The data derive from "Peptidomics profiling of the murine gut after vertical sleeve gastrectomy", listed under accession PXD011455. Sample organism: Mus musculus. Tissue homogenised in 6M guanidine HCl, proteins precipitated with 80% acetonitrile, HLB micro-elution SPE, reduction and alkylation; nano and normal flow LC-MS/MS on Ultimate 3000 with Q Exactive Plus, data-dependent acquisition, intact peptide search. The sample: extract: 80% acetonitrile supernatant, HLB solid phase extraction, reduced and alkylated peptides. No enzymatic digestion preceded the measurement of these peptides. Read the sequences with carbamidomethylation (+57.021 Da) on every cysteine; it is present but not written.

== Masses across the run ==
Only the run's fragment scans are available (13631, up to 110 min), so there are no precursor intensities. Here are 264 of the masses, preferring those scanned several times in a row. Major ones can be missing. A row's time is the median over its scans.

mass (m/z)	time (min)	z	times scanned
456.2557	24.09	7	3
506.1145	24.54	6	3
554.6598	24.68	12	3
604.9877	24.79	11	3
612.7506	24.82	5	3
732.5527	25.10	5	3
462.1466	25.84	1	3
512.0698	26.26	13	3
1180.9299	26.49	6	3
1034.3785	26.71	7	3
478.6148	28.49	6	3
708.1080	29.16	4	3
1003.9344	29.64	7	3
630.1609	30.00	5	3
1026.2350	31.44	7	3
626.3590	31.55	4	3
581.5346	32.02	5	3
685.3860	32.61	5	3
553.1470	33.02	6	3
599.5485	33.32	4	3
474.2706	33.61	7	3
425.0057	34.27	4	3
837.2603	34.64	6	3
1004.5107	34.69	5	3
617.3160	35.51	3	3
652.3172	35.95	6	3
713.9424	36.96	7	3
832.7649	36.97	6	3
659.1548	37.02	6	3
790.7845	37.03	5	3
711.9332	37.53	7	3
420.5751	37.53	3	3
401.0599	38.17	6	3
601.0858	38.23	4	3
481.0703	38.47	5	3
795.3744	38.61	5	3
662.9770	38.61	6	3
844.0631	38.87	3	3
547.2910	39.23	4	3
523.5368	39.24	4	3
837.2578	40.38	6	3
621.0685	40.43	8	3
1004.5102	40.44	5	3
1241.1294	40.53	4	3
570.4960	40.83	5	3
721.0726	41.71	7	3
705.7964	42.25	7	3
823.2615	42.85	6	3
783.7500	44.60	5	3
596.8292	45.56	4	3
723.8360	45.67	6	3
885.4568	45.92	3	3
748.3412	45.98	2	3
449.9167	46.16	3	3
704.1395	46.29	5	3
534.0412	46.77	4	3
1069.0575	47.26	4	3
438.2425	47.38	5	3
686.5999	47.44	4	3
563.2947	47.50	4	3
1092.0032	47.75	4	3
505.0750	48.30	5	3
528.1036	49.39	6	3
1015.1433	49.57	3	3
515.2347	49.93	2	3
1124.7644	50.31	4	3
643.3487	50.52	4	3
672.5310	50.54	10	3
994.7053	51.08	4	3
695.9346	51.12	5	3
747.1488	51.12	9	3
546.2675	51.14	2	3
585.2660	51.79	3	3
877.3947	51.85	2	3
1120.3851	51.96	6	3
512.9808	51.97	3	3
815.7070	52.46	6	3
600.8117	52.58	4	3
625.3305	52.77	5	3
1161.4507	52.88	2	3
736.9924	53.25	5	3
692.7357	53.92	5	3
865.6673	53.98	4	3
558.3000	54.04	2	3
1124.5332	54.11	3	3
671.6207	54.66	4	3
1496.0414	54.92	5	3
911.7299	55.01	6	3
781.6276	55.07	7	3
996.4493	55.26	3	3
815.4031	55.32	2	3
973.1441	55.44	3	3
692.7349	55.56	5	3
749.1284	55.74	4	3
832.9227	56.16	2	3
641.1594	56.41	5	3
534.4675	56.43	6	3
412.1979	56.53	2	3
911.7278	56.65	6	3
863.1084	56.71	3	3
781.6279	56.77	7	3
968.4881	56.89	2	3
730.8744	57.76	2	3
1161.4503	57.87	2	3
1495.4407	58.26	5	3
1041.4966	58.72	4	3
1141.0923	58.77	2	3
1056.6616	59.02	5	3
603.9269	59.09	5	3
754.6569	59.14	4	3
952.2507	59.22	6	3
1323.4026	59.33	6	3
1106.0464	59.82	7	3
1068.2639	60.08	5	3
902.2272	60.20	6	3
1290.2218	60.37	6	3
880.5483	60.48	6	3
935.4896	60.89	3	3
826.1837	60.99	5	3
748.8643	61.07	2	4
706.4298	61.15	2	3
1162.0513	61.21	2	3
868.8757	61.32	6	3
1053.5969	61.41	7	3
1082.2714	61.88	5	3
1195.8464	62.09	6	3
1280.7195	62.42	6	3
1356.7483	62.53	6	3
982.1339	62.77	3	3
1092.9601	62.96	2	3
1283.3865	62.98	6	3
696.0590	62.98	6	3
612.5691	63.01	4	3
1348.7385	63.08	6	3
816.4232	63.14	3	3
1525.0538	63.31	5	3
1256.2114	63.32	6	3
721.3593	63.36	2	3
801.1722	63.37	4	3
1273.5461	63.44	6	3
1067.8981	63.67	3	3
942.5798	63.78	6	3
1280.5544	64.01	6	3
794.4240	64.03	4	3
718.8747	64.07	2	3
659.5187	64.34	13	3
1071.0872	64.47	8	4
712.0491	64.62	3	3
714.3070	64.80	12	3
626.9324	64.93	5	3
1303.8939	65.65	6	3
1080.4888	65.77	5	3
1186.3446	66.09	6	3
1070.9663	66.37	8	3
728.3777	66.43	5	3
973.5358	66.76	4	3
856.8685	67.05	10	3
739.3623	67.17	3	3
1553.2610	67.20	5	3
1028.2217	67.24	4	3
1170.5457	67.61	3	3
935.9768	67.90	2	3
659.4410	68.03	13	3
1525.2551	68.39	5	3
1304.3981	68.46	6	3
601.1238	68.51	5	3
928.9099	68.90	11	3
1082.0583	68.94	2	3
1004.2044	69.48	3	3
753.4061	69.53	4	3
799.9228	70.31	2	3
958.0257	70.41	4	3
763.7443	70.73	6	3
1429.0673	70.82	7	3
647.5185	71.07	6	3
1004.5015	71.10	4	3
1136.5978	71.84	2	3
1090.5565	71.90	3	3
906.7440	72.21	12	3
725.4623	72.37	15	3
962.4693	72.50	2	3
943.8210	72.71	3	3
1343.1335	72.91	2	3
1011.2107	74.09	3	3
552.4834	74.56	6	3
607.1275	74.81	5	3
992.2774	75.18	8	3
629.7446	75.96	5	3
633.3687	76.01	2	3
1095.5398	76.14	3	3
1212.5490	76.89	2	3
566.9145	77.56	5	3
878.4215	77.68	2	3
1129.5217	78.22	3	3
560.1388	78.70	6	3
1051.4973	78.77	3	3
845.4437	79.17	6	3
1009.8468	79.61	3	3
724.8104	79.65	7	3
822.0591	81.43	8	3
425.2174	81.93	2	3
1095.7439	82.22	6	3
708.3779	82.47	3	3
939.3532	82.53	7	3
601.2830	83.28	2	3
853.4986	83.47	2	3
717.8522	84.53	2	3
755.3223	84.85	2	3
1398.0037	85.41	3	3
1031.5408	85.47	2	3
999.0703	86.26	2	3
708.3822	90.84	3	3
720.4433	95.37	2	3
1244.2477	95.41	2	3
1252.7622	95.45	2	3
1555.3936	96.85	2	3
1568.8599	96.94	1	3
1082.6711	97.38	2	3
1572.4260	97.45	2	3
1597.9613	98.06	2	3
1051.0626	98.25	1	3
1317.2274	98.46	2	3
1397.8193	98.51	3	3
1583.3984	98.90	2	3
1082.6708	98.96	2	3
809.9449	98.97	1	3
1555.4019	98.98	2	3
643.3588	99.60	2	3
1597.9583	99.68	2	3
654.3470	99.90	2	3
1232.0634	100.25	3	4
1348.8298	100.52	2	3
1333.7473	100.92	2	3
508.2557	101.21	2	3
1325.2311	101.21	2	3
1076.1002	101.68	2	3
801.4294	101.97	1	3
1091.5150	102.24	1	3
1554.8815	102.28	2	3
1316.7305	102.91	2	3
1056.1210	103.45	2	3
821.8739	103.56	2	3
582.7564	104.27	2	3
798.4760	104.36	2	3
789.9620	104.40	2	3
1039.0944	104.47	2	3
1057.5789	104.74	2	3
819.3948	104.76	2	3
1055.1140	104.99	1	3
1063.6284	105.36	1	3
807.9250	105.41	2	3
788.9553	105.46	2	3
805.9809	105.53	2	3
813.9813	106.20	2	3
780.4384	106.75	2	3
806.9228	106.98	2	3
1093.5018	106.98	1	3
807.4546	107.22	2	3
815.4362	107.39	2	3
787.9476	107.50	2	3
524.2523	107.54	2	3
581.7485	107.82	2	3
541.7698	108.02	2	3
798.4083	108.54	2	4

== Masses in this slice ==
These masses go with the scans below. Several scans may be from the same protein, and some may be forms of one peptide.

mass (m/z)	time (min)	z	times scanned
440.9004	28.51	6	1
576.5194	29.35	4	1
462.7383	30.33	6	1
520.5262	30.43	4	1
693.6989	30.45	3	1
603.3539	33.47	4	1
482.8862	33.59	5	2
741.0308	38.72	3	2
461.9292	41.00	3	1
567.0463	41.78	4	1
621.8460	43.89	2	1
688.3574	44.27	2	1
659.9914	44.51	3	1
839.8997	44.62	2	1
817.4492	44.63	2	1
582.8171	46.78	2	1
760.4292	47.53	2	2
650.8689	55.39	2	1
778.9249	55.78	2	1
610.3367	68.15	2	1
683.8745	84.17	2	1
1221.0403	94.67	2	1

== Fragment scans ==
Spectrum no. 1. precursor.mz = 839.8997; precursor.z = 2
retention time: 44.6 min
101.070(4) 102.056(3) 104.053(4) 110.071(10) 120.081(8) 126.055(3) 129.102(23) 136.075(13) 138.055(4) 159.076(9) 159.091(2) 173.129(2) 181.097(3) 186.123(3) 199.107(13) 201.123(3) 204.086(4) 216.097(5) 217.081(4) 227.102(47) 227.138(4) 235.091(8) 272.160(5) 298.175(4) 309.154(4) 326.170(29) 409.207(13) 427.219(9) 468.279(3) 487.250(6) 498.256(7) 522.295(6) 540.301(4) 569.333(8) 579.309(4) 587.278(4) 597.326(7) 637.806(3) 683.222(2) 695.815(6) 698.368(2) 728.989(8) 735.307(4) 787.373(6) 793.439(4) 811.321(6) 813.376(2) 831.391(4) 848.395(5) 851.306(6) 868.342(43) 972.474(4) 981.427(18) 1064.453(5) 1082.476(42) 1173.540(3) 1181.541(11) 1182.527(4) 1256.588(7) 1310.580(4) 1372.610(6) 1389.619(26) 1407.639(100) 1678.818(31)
Fragment matches: y(2)+ +TD 235.091; y(6)+ 683.222; y(7)+ +K 811.321; y(8)+ +G 868.342; y(9)+ +I 981.427; y(10)+ +T 1082.476; y(11)+ +V 1181.541; y(12)+ +E 1310.580; y(13)+ +P 1407.639; b(2)+ +TG 159.076; b(3)+ +L 272.160; b(5)+ +PE 498.256; b(6)+ +V 597.326; b(7)+ +T 698.368; y(2)-H2O+ 217.081; y(10)-H2O+ 1064.453; y(13)-H2O+ 1389.619; y(13)-NH3++ 695.815; b(6)-H2O+ 579.309; b(8)-H2O+ 793.439; precursor-NH3++ 831.391; internal VT-CO 173.129; internal GK 186.123; internal PE-CO 199.107; internal VT 201.123; internal NT 216.097; internal PE 227.102; internal PEV 326.170; internal PEVT 427.219; internal PEVTI 540.301; E immonium 102.056
Top candidate: TGLPEVTIGKCSSNTD
Chance of being right: 99%

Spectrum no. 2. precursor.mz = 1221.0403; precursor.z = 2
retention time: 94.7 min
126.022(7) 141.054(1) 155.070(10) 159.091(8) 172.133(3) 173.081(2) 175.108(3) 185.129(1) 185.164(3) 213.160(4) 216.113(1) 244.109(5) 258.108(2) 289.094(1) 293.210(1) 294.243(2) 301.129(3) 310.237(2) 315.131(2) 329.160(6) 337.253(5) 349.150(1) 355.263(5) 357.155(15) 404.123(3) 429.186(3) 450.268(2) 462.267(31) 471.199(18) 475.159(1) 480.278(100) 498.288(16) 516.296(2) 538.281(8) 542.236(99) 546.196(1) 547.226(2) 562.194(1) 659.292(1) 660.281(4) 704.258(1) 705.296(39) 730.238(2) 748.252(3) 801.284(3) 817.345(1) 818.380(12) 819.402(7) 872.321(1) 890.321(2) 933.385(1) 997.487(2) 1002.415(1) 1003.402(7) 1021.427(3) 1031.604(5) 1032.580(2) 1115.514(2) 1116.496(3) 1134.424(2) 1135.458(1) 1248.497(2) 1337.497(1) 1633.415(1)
Fragment matches: y(2)+ +VG 175.108; b(3)+ +(ac)-AGW 357.155; b(4)+ +N 471.199; b(5)+ +A 542.236; b(6)+ +Y 705.296; b(7)+ +I 818.380; b(10)-H2O+ 1115.514; b(10)-NH3+ 1116.496; a(3)+ 329.160; internal AI 185.129; internal IV-CO 185.164; internal IV 213.160; internal GW-CO 216.113; internal GW 244.109; internal DAA 258.108; internal CQ 289.094; internal WN 301.129; internal QDA 315.131; internal NAY 349.150; internal CQD 404.123; internal GWNA 429.186; internal CQDA 475.159; W immonium 159.091
Top candidate: (ac)-AGWNAYIDSLMADGTCQDAAIVG
Chance of being right: 90%

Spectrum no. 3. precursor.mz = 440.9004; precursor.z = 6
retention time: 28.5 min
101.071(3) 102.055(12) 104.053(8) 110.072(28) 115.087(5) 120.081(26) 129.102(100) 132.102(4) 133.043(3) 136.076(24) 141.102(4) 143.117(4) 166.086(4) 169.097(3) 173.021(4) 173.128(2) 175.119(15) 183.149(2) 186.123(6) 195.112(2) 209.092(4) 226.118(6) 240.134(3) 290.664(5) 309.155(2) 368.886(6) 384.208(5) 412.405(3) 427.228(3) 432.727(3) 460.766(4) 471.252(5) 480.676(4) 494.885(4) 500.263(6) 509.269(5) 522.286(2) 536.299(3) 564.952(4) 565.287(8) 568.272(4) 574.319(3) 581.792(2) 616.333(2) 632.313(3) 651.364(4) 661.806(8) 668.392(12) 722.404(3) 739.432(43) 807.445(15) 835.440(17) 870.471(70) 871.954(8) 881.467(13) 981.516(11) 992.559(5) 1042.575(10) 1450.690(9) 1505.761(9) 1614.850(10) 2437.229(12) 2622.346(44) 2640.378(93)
Fragment matches: y(1)+ +R 175.119; y(5)+ 668.392; y(6)+ +A 739.432; y(7)+ +M 870.471; y(8)++ +E 500.263; y(9)++ +Y 581.792; y(10)++ +C 661.806; y(11)+ +K 1450.690; y(13)+++ +NK 564.952; b(2)+ +GK 186.123; b(5)+ +EGV 471.252; b(9)+ 835.440; y(5)-NH3+ 651.364; y(6)-NH3+ 722.404; y(7)-NH3++ 427.228; y(21)-H2O+ 2437.229; b(2)-NH3+ 169.097; a(9)+ 807.445; E immonium 102.055; M immonium 104.053; H immonium 110.072; C(cam) immonium 133.043; Y immonium 136.076; y(13)+++ isotope 565.287
Top candidate: GKEGVHGGLINKKCYEMASHLRR
Chance of being right: 99%

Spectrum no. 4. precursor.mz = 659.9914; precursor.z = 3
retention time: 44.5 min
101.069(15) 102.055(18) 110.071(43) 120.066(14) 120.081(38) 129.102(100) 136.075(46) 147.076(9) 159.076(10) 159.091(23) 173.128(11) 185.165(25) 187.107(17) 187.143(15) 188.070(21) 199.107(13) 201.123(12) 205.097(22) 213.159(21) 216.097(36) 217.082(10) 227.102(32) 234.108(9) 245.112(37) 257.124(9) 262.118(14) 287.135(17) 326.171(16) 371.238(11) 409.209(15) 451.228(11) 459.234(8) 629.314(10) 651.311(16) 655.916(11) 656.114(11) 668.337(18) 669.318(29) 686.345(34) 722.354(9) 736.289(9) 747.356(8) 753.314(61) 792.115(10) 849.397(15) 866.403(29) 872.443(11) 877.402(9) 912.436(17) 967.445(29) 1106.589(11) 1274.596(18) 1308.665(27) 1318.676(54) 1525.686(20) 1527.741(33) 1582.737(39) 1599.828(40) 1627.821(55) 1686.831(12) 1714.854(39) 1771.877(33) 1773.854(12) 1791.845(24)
Fragment matches: y(1)+ +T 120.066; y(2)+ +N 234.108; y(7)+ 753.314; y(8)+ +I 866.403; y(9)+ +T 967.445; b(2)+ +TN 216.097; b(3)+ +A 287.135; b(7)+ 686.345; b(9)+ +PE 912.436; y(1)-H2O+ 102.055; y(2)-NH3+ 217.082; y(7)-NH3+ 736.289; y(12)-H2O+ 1274.596; b(7)-H2O+ 668.337; b(7)-NH3+ 669.318; internal PEV 326.171; internal IGKC 459.234; Q immonium 101.069
Top candidate: TNAQTGLPEVTIGKCSSNT
Chance of being right: 99%

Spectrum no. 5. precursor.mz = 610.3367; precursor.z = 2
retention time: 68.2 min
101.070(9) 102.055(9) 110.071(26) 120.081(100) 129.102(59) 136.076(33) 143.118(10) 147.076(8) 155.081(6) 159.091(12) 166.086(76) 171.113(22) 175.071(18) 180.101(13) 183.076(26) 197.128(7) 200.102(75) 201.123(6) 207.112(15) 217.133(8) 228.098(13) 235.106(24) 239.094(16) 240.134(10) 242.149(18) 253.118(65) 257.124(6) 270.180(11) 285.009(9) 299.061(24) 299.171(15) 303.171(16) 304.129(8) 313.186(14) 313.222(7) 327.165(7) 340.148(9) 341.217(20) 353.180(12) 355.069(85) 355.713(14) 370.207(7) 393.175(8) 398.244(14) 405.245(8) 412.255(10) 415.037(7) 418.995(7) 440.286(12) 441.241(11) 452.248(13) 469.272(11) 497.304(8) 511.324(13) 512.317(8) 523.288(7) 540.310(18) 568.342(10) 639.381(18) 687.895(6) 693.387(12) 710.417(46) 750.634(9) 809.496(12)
Fragment matches: y(1)+ +F 166.086; y(2)+ +S 253.118; y(3)+ +S 340.148; b(2)+ +AQ 200.102; b(3)+ +L 313.186; b(4)+ +G 370.207; b(5)+ +A 441.241; b(6)+ +V 540.310; b(7)+ +V 639.381; b(8)+ +A 710.417; y(2)-H2O+ 235.106; y(4)-H2O+ 393.175; b(2)-NH3+ 183.076; b(4)-NH3+ 353.180; b(6)-NH3+ 523.288; b(8)-NH3+ 693.387; a(6)+ 512.317; internal LG-CO 143.118; internal SS-CO 147.076; internal LG 171.113; internal SS 175.071; internal QL 242.149; internal AVV 270.180; internal QLG 299.171; internal LGAV 341.217; Q immonium 101.070; F immonium 120.081
Top candidate: AQLGAVVAVASSF
Chance of being right: 99%

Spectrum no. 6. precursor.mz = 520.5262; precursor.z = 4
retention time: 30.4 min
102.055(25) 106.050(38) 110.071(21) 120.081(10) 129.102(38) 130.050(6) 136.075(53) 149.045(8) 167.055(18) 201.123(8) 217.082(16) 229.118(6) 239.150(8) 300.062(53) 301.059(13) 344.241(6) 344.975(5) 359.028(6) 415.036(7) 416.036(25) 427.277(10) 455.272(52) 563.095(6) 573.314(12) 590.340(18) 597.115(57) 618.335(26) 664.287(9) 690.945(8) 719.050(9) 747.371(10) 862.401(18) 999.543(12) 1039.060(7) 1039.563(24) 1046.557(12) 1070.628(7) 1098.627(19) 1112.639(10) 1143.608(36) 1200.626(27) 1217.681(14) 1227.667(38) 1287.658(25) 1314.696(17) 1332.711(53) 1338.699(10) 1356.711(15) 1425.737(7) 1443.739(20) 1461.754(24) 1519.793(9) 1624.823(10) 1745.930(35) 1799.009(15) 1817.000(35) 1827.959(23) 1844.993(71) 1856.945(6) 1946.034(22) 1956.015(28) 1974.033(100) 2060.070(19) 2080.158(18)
Fragment matches: y(1)+ +S 106.050; y(11)+ 1217.681; y(12)+ +D 1332.711; y(13)+ +E 1461.754; y(14)+ +Y 1624.823; b(4)+ 455.272; b(5)+ +Y 618.335; b(6)+ +E 747.371; b(7)+ +D 862.401; b(15)+ 1745.930; b(16)+ +V 1844.993; b(17)+ +E 1974.033; y(2)-H2O+ 217.082; y(12)-H2O+ 1314.696; y(13)-H2O+ 1443.739; b(2)-NH3+ 239.150; b(2)-NH3++ 120.081; b(16)-NH3+ 1827.959; b(17)-H2O+ 1956.015; a(4)+ 427.277; a(5)+ 590.340; a(16)+ 1817.000; a(17)+ 1946.034; internal DI-CO 201.123; internal DI 229.118; E immonium 102.055; Y immonium 136.075
Top candidate: VRAQYEDIARKSKAEVES
Chance of being right: 90%

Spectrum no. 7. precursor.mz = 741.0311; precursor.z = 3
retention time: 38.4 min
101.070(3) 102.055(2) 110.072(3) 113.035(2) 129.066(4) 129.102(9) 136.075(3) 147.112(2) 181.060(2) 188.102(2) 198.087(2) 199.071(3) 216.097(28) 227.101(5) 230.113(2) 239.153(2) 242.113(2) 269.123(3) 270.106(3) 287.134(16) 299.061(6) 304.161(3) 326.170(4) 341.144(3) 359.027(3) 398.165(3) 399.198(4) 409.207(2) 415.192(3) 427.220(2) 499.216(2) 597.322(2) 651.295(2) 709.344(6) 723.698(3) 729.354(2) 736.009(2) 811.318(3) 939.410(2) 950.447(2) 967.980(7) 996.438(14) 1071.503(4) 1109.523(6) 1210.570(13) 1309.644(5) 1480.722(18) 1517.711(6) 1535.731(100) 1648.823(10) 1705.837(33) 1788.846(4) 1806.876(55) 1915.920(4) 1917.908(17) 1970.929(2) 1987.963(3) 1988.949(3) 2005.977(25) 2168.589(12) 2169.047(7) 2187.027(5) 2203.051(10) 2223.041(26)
Compared with scan 4, this peptide measures about 243.12 Da heavier. Shared peaks include scan 4's b(2)+ and b(3)+. Moved by the same mass: scan 4's y(7)+ to 996.438 (y(9)+ here), y(8)+ to 1109.523 (y(10)+ here), y(9)+ to 1210.570 (y(11)+ here).
Fragment matches: y(1)+ +K 147.112; y(6)+ 651.295; y(7)+ +C 811.318; y(8)+ +K 939.410; y(9)+ +G 996.438; y(10)+ +I 1109.523; y(11)+ +T 1210.570; y(12)+ +V 1309.644; y(14)+ +PE 1535.731; y(15)+ +L 1648.823; y(16)+ +G 1705.837; y(17)+ +T 1806.876; y(18)++ +Q 967.980; y(19)+ +A 2005.977; b(2)+ +TN 216.097; b(3)+ +A 287.134; b(4)+ +Q 415.192; y(1)-H2O+ 129.102; y(4)-H2O++ 230.113; y(14)-H2O+ 1517.711; y(18)-NH3+ 1917.908; y(19)-H2O+ 1987.963; y(19)-NH3+ 1988.949; b(2)-H2O+ 198.087; b(2)-NH3+ 199.071; b(3)-H2O+ 269.123; b(3)-NH3+ 270.106; b(4)-NH3+ 398.165; b(5)-NH3+ 499.216; a(2)+ 188.102; internal PE 227.101; internal PEV 326.170; internal PEVT 427.220; internal PEVTIG 597.322; Q immonium 101.070; E immonium 102.055
Top candidate: TNAQTGLPEVTIGKCSSNTDK
Chance of being right: 99%

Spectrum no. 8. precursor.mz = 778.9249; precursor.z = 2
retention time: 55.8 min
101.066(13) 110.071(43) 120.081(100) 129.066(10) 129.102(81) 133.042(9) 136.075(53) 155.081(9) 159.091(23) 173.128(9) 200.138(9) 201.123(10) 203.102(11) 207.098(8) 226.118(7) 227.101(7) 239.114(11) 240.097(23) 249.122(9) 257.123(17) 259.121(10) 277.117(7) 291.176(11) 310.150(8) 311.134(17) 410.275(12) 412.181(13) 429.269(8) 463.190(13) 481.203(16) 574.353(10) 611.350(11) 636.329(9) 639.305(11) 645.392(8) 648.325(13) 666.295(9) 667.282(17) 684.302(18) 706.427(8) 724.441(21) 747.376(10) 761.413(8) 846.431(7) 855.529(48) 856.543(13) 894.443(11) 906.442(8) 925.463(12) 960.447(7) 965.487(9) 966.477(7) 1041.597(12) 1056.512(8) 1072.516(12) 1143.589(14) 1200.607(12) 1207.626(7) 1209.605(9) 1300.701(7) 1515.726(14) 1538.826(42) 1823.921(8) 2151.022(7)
Fragment matches: y(5)+ 574.353; y(6)+ +A 645.392; y(8)+ +PL 855.529; y(9)+ +W 1041.597; y(12)+ +ATS 1300.701; b(2)+ +QQ 257.123; b(2)-H2O+ 239.114; b(2)-NH3+ 240.097; b(3)-H2O+ 310.150; b(3)-NH3+ 311.134; b(4)-NH3+ 412.181; b(6)-H2O+ 684.302; b(8)-H2O+ 894.443; b(9)-H2O+ 965.487; b(9)-NH3+ 966.477; b(11)-H2O+ 1207.626; b(12)-NH3++ 648.325; internal PLAK 410.275; internal PLAKNS 611.350; W immonium 159.091
Top candidate: QQATSWPLAKNSIL
Chance of being right: 90%

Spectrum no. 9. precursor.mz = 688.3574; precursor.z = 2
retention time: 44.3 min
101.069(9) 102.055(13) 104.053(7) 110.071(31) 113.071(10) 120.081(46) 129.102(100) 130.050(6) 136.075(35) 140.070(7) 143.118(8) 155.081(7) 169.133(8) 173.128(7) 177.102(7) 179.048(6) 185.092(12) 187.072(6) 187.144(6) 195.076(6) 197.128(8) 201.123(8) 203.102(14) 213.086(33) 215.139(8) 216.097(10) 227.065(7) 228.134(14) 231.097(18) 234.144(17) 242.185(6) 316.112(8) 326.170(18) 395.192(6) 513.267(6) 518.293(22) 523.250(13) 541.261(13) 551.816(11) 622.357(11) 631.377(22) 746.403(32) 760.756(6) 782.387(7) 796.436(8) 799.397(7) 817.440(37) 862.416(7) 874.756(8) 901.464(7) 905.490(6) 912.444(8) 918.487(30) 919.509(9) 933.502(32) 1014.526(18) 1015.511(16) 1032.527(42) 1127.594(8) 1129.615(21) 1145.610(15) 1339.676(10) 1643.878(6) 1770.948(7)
Fragment matches: y(2)+ +KS 234.144; y(5)+ +GNL 518.293; y(6)+ +L 631.377; y(7)+ +D 746.403; y(8)+ +A 817.440; y(9)+ +T 918.487; y(10)+ +N 1032.527; y(11)+ +L 1145.610; b(2)+ +ET 231.097; y(9)-NH3+ 901.464; y(10)-H2O+ 1014.526; y(10)-NH3+ 1015.511; y(11)-H2O+ 1127.594; b(2)-H2O+ 213.086; b(3)-H2O+ 326.170; b(5)-H2O+ 541.261; a(1)+ 102.055; a(2)+ 203.102
Top candidate: ETLNTADLGNLKS
Chance of being right: 99%

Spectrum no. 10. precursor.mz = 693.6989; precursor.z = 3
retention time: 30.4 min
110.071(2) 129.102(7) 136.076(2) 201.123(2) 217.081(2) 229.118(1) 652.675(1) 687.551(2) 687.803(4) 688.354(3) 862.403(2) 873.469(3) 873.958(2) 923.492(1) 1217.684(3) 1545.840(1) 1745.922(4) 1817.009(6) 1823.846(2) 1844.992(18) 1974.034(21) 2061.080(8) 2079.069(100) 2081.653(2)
Same neutral mass as scan 6, in a different charge state and at about the same time. Shared peaks include that scan's b(7)+, b(15)+, b(16)+, b(17)+ and y(11)+.
Fragment matches: y(11)+ 1217.684; b(7)+ 862.403; b(13)+ 1545.840; b(15)+ +AE 1745.922; b(15)++ 873.469; b(16)+ +V 1844.992; b(17)+ +E 1974.034; y(2)-H2O+ 217.081; a(16)+ 1817.009; precursor+ 2079.069; Y immonium 136.076
Top candidate: VRAQYEDIARKSKAEVES
Chance of being right: 90%

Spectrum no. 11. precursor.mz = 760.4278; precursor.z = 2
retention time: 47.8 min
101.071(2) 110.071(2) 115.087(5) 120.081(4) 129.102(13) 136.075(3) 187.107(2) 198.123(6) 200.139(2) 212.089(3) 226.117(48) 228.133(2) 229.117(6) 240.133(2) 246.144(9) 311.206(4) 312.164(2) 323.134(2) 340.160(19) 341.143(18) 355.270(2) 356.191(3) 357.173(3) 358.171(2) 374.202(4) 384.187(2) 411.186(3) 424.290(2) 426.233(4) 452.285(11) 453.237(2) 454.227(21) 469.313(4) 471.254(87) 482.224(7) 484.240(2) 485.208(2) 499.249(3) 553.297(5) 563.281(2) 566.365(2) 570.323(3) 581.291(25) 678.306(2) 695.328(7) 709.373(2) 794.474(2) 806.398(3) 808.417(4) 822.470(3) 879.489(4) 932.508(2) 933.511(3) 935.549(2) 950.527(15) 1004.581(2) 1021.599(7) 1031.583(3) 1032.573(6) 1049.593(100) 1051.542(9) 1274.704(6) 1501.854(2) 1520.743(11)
Fragment matches: y(2)+ +NL 246.144; y(3)+ +Q 374.202; y(4)+ +P 471.254; y(5)+ +V 570.323; y(10)+ 1051.542; b(3)+ +KIL 355.270; b(4)+ +N 469.313; b(5)+ +P 566.365; b(8)+ +PSE 879.489; b(9)+ +A 950.527; b(10)+ +V 1049.593; b(12)+ +PQ 1274.704; y(2)-H2O+ 228.133; y(2)-NH3+ 229.117; y(3)-H2O+ 356.191; y(3)-NH3+ 357.173; y(4)-NH3+ 454.227; y(5)-NH3+ 553.297; b(4)-NH3+ 452.285; b(9)-H2O+ 932.508; b(9)-NH3+ 933.511; b(10)-H2O+ 1031.583; b(10)-NH3+ 1032.573; a(10)+ 1021.599; internal PQ-CO 198.123; internal PQ 226.117; internal PQN 340.160; internal PPSE 411.186; internal PPSEA 482.224; internal PSEAV 484.240; internal PPSEAV 581.291; Q immonium 101.071
Top candidate: KILNPPSEAVPQNL
Chance of being right: 99%

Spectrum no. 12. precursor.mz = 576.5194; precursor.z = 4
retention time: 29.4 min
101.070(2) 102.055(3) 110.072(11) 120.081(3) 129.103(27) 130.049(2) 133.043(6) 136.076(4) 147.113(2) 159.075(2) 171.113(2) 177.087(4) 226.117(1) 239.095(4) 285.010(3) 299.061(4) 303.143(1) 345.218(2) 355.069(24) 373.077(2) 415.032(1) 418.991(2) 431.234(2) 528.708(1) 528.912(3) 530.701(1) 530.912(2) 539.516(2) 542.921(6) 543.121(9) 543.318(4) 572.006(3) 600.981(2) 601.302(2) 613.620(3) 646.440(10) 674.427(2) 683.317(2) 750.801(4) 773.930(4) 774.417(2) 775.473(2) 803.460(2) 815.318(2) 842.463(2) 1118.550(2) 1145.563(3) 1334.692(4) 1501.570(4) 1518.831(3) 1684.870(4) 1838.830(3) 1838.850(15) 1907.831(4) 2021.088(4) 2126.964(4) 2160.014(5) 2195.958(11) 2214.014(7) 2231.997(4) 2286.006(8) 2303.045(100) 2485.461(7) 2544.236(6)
Fragment matches: y(2)+ +SA 177.087; y(13)++ 750.801; y(14)++ +E 815.318; b(5)+ 674.427; b(15)+ 1838.850; b(15)+++ 613.620; b(17)+ +CK 2126.964; b(18)+ +S 2214.014; y(2)-H2O+ 159.075; b(2)-NH3+ 303.143; b(3)-NH3+ 431.234; a(5)+ 646.440; precursor+ 2303.045; E immonium 102.055; C(cam) immonium 133.043; Y immonium 136.076
Top candidate: YRKLLEGEECRMSGECKSA
Chance of being right: 90%

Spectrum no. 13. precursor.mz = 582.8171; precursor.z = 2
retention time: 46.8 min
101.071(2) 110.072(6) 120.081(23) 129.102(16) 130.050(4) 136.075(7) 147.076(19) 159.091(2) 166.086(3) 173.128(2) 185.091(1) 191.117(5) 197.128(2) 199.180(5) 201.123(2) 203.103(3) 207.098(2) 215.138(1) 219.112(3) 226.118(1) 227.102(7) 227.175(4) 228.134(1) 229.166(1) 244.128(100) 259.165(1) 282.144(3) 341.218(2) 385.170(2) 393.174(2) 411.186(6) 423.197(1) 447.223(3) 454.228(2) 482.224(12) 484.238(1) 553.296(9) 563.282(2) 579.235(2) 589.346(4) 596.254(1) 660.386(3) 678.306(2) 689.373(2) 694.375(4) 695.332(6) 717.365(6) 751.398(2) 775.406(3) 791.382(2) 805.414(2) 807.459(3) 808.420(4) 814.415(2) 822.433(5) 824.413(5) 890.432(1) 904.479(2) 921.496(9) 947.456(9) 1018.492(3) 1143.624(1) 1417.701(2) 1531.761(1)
Fragment matches: y(1)+ +Q 147.076; y(2)+ +P 244.128; y(8)+ 824.413; b(2)+ +IL 227.175; b(3)+ +N 341.218; b(7)+ 751.398; b(8)+ +A 822.433; b(9)+ +V 921.496; y(1)-NH3+ 130.050; y(2)-H2O+ 226.118; y(2)-NH3+ 227.102; b(8)-NH3+ 805.414; b(9)-NH3+ 904.479; a(2)+ 199.180; internal PS 185.091; internal VP 197.128; internal LN 228.134; internal PPS 282.144; internal PSEA 385.170; internal PPSE 411.186; internal PPSEA 482.224; internal PSEAV 484.238; Q immonium 101.071
Top candidate: ILNPPSEAVPQ
Chance of being right: 95%

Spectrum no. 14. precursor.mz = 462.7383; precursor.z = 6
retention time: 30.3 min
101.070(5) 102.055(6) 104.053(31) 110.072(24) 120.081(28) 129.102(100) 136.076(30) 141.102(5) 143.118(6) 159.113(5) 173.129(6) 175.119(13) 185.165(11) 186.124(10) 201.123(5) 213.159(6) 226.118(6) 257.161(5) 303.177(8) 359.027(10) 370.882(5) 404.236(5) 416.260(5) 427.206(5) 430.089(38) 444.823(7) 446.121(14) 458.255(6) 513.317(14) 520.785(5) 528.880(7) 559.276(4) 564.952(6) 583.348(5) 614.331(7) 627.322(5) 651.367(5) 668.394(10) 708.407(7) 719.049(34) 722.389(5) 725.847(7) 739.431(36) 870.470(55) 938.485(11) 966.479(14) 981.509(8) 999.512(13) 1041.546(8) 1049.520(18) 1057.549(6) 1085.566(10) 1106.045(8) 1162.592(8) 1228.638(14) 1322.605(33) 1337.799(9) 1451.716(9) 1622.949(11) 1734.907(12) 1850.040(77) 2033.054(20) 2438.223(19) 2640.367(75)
Against scan 3, this peptide measures about 131.03 Da heavier. Recurring here: that scan's y(1)+, y(5)+, y(6)+, y(7)+ and y(13)+++. Moved by the same mass: that scan's b(9)+ to 966.479 (b(10)+ here).
Fragment matches: y(1)+ +R 175.119; y(5)+ 668.394; y(6)+ +A 739.431; y(7)+ +M 870.470; y(8)+ +E 999.512; y(9)+ +Y 1162.592; y(10)+ +C 1322.605; y(11)++ +K 725.847; y(13)+++ +NK 564.952; y(17)+ 2033.054; y(18)++ +H 1085.566; y(23)+ 2640.367; b(9)++ 427.206; b(10)+ +L 966.479; y(5)-NH3+ 651.367; y(8)-H2O+ 981.509; y(21)-NH3+ 2438.223; a(10)+ 938.485; internal GK 186.124; E immonium 102.055; M immonium 104.053; H immonium 110.072; Y immonium 136.076
Top candidate: MGKEGVHGGLINKKCYEMASHLRR
Chance of being right: 99%

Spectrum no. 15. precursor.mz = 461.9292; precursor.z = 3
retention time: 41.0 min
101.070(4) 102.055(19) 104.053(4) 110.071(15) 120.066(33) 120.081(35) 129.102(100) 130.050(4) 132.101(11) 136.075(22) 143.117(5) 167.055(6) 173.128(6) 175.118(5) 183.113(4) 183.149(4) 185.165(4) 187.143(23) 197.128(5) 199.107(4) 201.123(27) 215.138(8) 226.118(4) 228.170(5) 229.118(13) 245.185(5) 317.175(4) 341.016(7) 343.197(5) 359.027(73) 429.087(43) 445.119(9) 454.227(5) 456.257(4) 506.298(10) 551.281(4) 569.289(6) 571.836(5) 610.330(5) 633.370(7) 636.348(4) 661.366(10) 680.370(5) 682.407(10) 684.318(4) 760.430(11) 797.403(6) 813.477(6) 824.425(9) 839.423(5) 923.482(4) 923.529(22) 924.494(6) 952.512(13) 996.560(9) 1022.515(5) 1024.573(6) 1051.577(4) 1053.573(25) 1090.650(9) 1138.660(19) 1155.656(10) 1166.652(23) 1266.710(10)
Fragment matches: y(1)+ +L 132.101; y(2)+ +I 245.185; y(7)+ 813.477; y(10)+ +VKD 1155.656; b(2)+ +VE 229.118; b(7)+ 797.403; b(9)-H2O+ 1022.515; a(2)+ 201.123; precursor-NH3+++ 456.257; E immonium 102.055
Top candidate: VEVKDPEDKVIL
Chance of being right: 90%

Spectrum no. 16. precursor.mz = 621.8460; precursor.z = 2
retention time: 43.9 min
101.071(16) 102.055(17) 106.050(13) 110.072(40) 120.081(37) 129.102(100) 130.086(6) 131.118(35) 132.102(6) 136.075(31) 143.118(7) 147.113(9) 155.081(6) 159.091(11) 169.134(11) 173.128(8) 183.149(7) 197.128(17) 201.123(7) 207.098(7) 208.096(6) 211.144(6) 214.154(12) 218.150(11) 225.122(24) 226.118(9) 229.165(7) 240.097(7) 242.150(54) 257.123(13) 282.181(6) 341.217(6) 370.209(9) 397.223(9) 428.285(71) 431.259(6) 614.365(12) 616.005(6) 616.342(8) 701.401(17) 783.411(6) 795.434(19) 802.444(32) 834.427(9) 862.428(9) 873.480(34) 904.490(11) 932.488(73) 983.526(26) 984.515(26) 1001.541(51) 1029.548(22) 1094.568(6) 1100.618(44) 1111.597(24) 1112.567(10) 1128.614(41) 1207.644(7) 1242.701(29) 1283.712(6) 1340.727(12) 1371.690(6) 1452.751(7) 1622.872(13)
Fragment matches: y(1)+ +K 147.113; y(2)+ +A 218.150; y(4)+ +PL 428.285; y(5)+ +W 614.365; y(6)+ +S 701.401; y(7)+ +T 802.444; y(8)+ +A 873.480; y(9)+ +Q 1001.541; b(2)+ +LQ 242.150; b(3)+ +Q 370.209; y(1)-H2O+ 129.102; y(1)-NH3+ 130.086; y(2)-NH3+ 201.123; y(9)-H2O+ 983.526; y(9)-NH3+ 984.515; y(10)-H2O+ 1111.597; y(10)-NH3+ 1112.567; b(2)-NH3+ 225.122; a(2)+ 214.154; internal PLA 282.181; internal WPL 397.223; Q immonium 101.071; W immonium 159.091
Top candidate: LQQATSWPLAK
Chance of being right: 99%

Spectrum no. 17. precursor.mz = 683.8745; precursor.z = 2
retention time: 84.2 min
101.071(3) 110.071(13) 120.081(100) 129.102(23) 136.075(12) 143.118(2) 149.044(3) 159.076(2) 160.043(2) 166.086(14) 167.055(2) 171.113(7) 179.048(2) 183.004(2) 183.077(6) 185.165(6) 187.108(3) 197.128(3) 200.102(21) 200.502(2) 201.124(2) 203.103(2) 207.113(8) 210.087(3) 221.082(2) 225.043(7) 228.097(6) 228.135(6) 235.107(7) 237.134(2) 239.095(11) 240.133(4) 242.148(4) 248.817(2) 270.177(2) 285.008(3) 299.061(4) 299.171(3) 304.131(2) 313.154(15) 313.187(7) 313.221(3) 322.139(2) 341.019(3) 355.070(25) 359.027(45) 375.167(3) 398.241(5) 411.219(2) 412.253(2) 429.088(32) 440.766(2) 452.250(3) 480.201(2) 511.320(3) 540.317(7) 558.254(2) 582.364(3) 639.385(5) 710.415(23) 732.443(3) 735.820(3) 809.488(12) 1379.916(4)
Compared with scan 5, this peptide measures about 147.08 Da heavier. Shared peaks include that scan's b(2)+, b(3)+, b(6)+, b(7)+, b(8)+ and y(1)+.
Fragment matches: y(1)+ +F 166.086; y(2)+ +F 313.154; y(5)+ +ASS 558.254; b(2)+ +AQ 200.102; b(3)+ +L 313.187; b(6)+ +GAV 540.317; b(7)+ +V 639.385; b(8)+ +A 710.415; b(9)+ +V 809.488; b(2)-NH3+ 183.077; internal LG-CO 143.118; internal AS 159.076; internal LG 171.113; internal SF-CO 207.113; internal GAV 228.135; internal SF 235.107; internal QL 242.148; internal QLG 299.171; internal SSF-H2O 304.131; internal SSF 322.139; Q immonium 101.071; F immonium 120.081
Top candidate: AQLGAVVAVASSFF
Chance of being right: 99%

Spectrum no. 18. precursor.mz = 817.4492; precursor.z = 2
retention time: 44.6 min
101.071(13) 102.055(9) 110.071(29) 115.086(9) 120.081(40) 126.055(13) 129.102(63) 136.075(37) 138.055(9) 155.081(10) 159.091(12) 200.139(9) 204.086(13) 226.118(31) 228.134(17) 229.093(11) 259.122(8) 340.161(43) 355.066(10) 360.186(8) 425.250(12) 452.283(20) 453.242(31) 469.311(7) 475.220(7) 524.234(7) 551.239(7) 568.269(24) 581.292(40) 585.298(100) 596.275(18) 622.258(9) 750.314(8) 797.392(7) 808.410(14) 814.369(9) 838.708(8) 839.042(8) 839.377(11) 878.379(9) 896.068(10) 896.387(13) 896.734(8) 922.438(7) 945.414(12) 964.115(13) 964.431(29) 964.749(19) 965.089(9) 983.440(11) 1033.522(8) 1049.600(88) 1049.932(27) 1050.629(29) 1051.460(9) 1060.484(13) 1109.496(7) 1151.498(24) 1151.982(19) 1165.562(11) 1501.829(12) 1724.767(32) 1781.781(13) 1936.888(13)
Against scan 11, this peptide measures about 114.04 Da heavier. The peaks in common include scan 11's b(4)+ and b(10)+. Shifted by that mass: that scan's y(2)+ to 360.186 (y(3)+ here), y(4)+ to 585.298 (y(5)+ here).
Fragment matches: y(3)+ +NLN 360.186; y(5)+ +PQ 585.298; b(4)+ 469.311; b(10)+ 1049.600; b(14)+ 1501.829; y(2)-H2O+ 228.134; y(5)-NH3+ 568.269; b(4)-NH3+ 452.283; internal PQN 340.161; internal PQNL 453.242; internal PPSEAV 581.292; Q immonium 101.071; E immonium 102.055
Top candidate: KILNPPSEAVPQNLN
Chance of being right: 90%

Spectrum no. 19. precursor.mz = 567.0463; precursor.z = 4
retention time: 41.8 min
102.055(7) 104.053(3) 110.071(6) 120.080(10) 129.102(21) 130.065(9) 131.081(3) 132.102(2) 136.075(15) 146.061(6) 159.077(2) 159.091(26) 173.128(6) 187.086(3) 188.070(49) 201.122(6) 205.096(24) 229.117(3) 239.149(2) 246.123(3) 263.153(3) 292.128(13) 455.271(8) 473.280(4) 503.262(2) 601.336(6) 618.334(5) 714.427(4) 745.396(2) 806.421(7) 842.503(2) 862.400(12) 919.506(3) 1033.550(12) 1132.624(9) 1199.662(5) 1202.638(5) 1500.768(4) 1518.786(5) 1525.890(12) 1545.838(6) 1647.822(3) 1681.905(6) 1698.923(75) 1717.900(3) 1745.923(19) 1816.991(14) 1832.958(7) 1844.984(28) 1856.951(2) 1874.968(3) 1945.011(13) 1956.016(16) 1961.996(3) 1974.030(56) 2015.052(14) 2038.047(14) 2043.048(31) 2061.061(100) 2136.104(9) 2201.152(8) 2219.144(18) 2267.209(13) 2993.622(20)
Compared with scan 6, this peptide measures about 186.08 Da heavier. Recurring here: scan 6's b(4)+, b(5)+, b(7)+, b(15)+, b(16)+ and b(17)+. Moved by the same mass: scan 6's y(1)+ to 292.128 (y(2)+ here), y(12)+ to 1518.786 (y(13)+ here), y(13)+ to 1647.822 (y(14)+ here).
Fragment matches: y(1)+ +W 205.096; y(2)+ +S 292.128; y(13)+ 1518.786; y(14)+ +E 1647.822; b(4)+ 455.271; b(5)+ +Y 618.334; b(7)+ +ED 862.400; b(13)+ 1545.838; b(15)+ +AE 1745.923; b(16)+ +V 1844.984; b(17)+ +E 1974.030; b(18)+ +S 2061.061; y(1)-H2O+ 187.086; y(13)-H2O+ 1500.768; b(2)-NH3+ 239.149; b(2)-NH3++ 120.080; b(17)-H2O+ 1956.016; b(18)-H2O+ 2043.048; a(16)+ 1816.991; internal DI-CO 201.122; internal DI 229.117; E immonium 102.055; Y immonium 136.075; W immonium 159.091
Top candidate: VRAQYEDIARKSKAEVESW
Chance of being right: 99%

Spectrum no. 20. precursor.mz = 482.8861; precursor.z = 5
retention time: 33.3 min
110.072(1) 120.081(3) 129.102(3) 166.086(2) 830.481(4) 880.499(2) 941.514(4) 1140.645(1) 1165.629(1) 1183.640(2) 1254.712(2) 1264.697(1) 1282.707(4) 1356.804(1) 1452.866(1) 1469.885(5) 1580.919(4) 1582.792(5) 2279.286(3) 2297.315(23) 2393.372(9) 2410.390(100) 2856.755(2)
Fragment matches: y(6)+ 830.481; y(10)+ 1356.804; y(11)+ +L 1469.885; y(18)+ 2297.315; b(8)+ 941.514; b(13)+ 1580.919; b(18)+ 2279.286; y(11)-NH3+ 1452.866; y(18)-NH3++ 1140.645; precursor+ 2410.390
Top candidate: IRTLREGDLKRLEKRREEL
Chance of being right: 80%

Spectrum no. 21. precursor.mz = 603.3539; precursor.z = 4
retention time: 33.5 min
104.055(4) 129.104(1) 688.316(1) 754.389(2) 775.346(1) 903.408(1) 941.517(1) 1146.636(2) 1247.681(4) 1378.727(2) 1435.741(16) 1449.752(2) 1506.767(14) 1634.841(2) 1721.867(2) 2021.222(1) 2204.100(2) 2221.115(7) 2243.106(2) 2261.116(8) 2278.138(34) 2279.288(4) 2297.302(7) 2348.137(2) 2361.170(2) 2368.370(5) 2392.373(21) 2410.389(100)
Fragment matches: y(18)+ 2297.302; b(8)+ 941.517; b(16)+ 2021.222; b(18)+ +EE 2279.288; precursor+ 2410.389
Top candidate: IRTLREGDLKRLEKRREEL
Chance of being right: 60%

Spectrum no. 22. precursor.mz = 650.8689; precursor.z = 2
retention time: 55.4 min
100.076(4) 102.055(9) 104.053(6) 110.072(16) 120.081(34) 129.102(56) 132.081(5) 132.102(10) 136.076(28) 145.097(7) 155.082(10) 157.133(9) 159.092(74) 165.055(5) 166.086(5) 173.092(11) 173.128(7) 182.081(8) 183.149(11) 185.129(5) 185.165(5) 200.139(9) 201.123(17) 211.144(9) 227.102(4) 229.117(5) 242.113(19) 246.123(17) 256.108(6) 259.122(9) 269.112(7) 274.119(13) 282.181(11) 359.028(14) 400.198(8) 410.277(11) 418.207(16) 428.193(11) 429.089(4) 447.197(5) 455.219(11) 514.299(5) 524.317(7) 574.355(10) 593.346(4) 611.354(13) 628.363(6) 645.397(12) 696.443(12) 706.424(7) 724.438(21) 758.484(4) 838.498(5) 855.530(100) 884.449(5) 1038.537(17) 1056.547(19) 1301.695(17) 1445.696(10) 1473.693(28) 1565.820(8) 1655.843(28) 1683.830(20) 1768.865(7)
Compared with scan 8, the neutral mass is about 256.11 Da lighter. Recurring here: scan 8's y(5)+, y(6)+ and y(8)+.
Fragment matches: y(1)+ +L 132.102; y(5)+ 574.355; y(6)+ +A 645.397; y(7)+ +L 758.484; y(8)+ +P 855.530; b(2)+ +AT 173.092; b(10)+ 1056.547; y(6)-NH3+ 628.363; y(8)-NH3+ 838.498; b(2)-H2O+ 155.082; b(3)-H2O+ 242.113; b(4)-H2O+ 428.193; b(10)-H2O+ 1038.537; a(2)+ 145.097; internal PLA 282.181; internal PLAK 410.277; internal PLAKN 524.317; internal PLAKNS 611.354; W immonium 159.092
Top candidate: ATSWPLAKNSIL
Chance of being right: 99%

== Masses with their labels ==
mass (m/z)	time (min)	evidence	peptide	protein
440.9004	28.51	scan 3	GKEGVHGGLINKKCYEMASHLRR	Pfn1
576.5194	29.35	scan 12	YRKLLEGEECRMSGECKSA	Krt4 (or a close relative), a contaminant
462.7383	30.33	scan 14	MGKEGVHGGLINKKCYEMASHLRR	Pfn1
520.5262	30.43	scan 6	VRAQYEDIARKSKAEVES	Krt4 (or a close relative), a contaminant
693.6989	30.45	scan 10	VRAQYEDIARKSKAEVES	Krt4 (or a close relative), a contaminant
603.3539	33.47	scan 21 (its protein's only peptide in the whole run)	IRTLREGDLKRLEKRREEL (uncertain)	Pdia5, if the peptide is right (rests on one peptide)
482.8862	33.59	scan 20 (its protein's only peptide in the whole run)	IRTLREGDLKRLEKRREEL (uncertain)	Pdia5, if the peptide is right (rests on one peptide)
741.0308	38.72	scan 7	TNAQTGLPEVTIGKCSSNTDK	Bpifa2
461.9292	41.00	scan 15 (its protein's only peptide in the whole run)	VEVKDPEDKVIL	Tmed9 (rests on one peptide)
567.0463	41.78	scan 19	VRAQYEDIARKSKAEVESW	Krt4 (or a close relative), a contaminant
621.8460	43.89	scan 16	LQQATSWPLAK	Bpifa2
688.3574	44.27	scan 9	ETLNTADLGNLKS	Bpifa2
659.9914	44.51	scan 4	TNAQTGLPEVTIGKCSSNT	Bpifa2
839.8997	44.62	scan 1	TGLPEVTIGKCSSNTD	Bpifa2
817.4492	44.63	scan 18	KILNPPSEAVPQNLN	Bpifa2
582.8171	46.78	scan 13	ILNPPSEAVPQ	Bpifa2
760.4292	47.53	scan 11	KILNPPSEAVPQNL	Bpifa2
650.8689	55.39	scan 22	ATSWPLAKNSIL	Bpifa2
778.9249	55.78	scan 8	QQATSWPLAKNSIL	Bpifa2
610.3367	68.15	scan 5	AQLGAVVAVASSF	Erlin2
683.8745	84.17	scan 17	AQLGAVVAVASSFF	Erlin2
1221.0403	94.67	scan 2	(ac)-AGWNAYIDSLMADGTCQDAAIVG	Pfn1

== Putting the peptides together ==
- Scans 1, 4, 7, 8, 9, 11, 13, 16, 18 and 22: 10 peptides of BPI fold-containing family A member 2 (Bpifa2, P07743). These scans cover residues 33-47, 53-80 and 147-167 of its 235 residues.
- Scans 2, 3 and 14: 3 peptides of Profilin-1 (Pfn1, P62962). These scans cover residues 2-24 and 114-137 of its 140 residues.
- Scans 5 and 17: 2 peptides of Erlin-2 (Erlin2, Q8BFZ9). These scans cover residues 2-15 of its 340 residues.
- Scans 6, 10, 12 and 19: 3 peptides of Keratin, type II cytoskeletal 4 (Krt4, P07744), a common contaminant. These scans cover residues 320-338 and 448-466 of its 525 residues.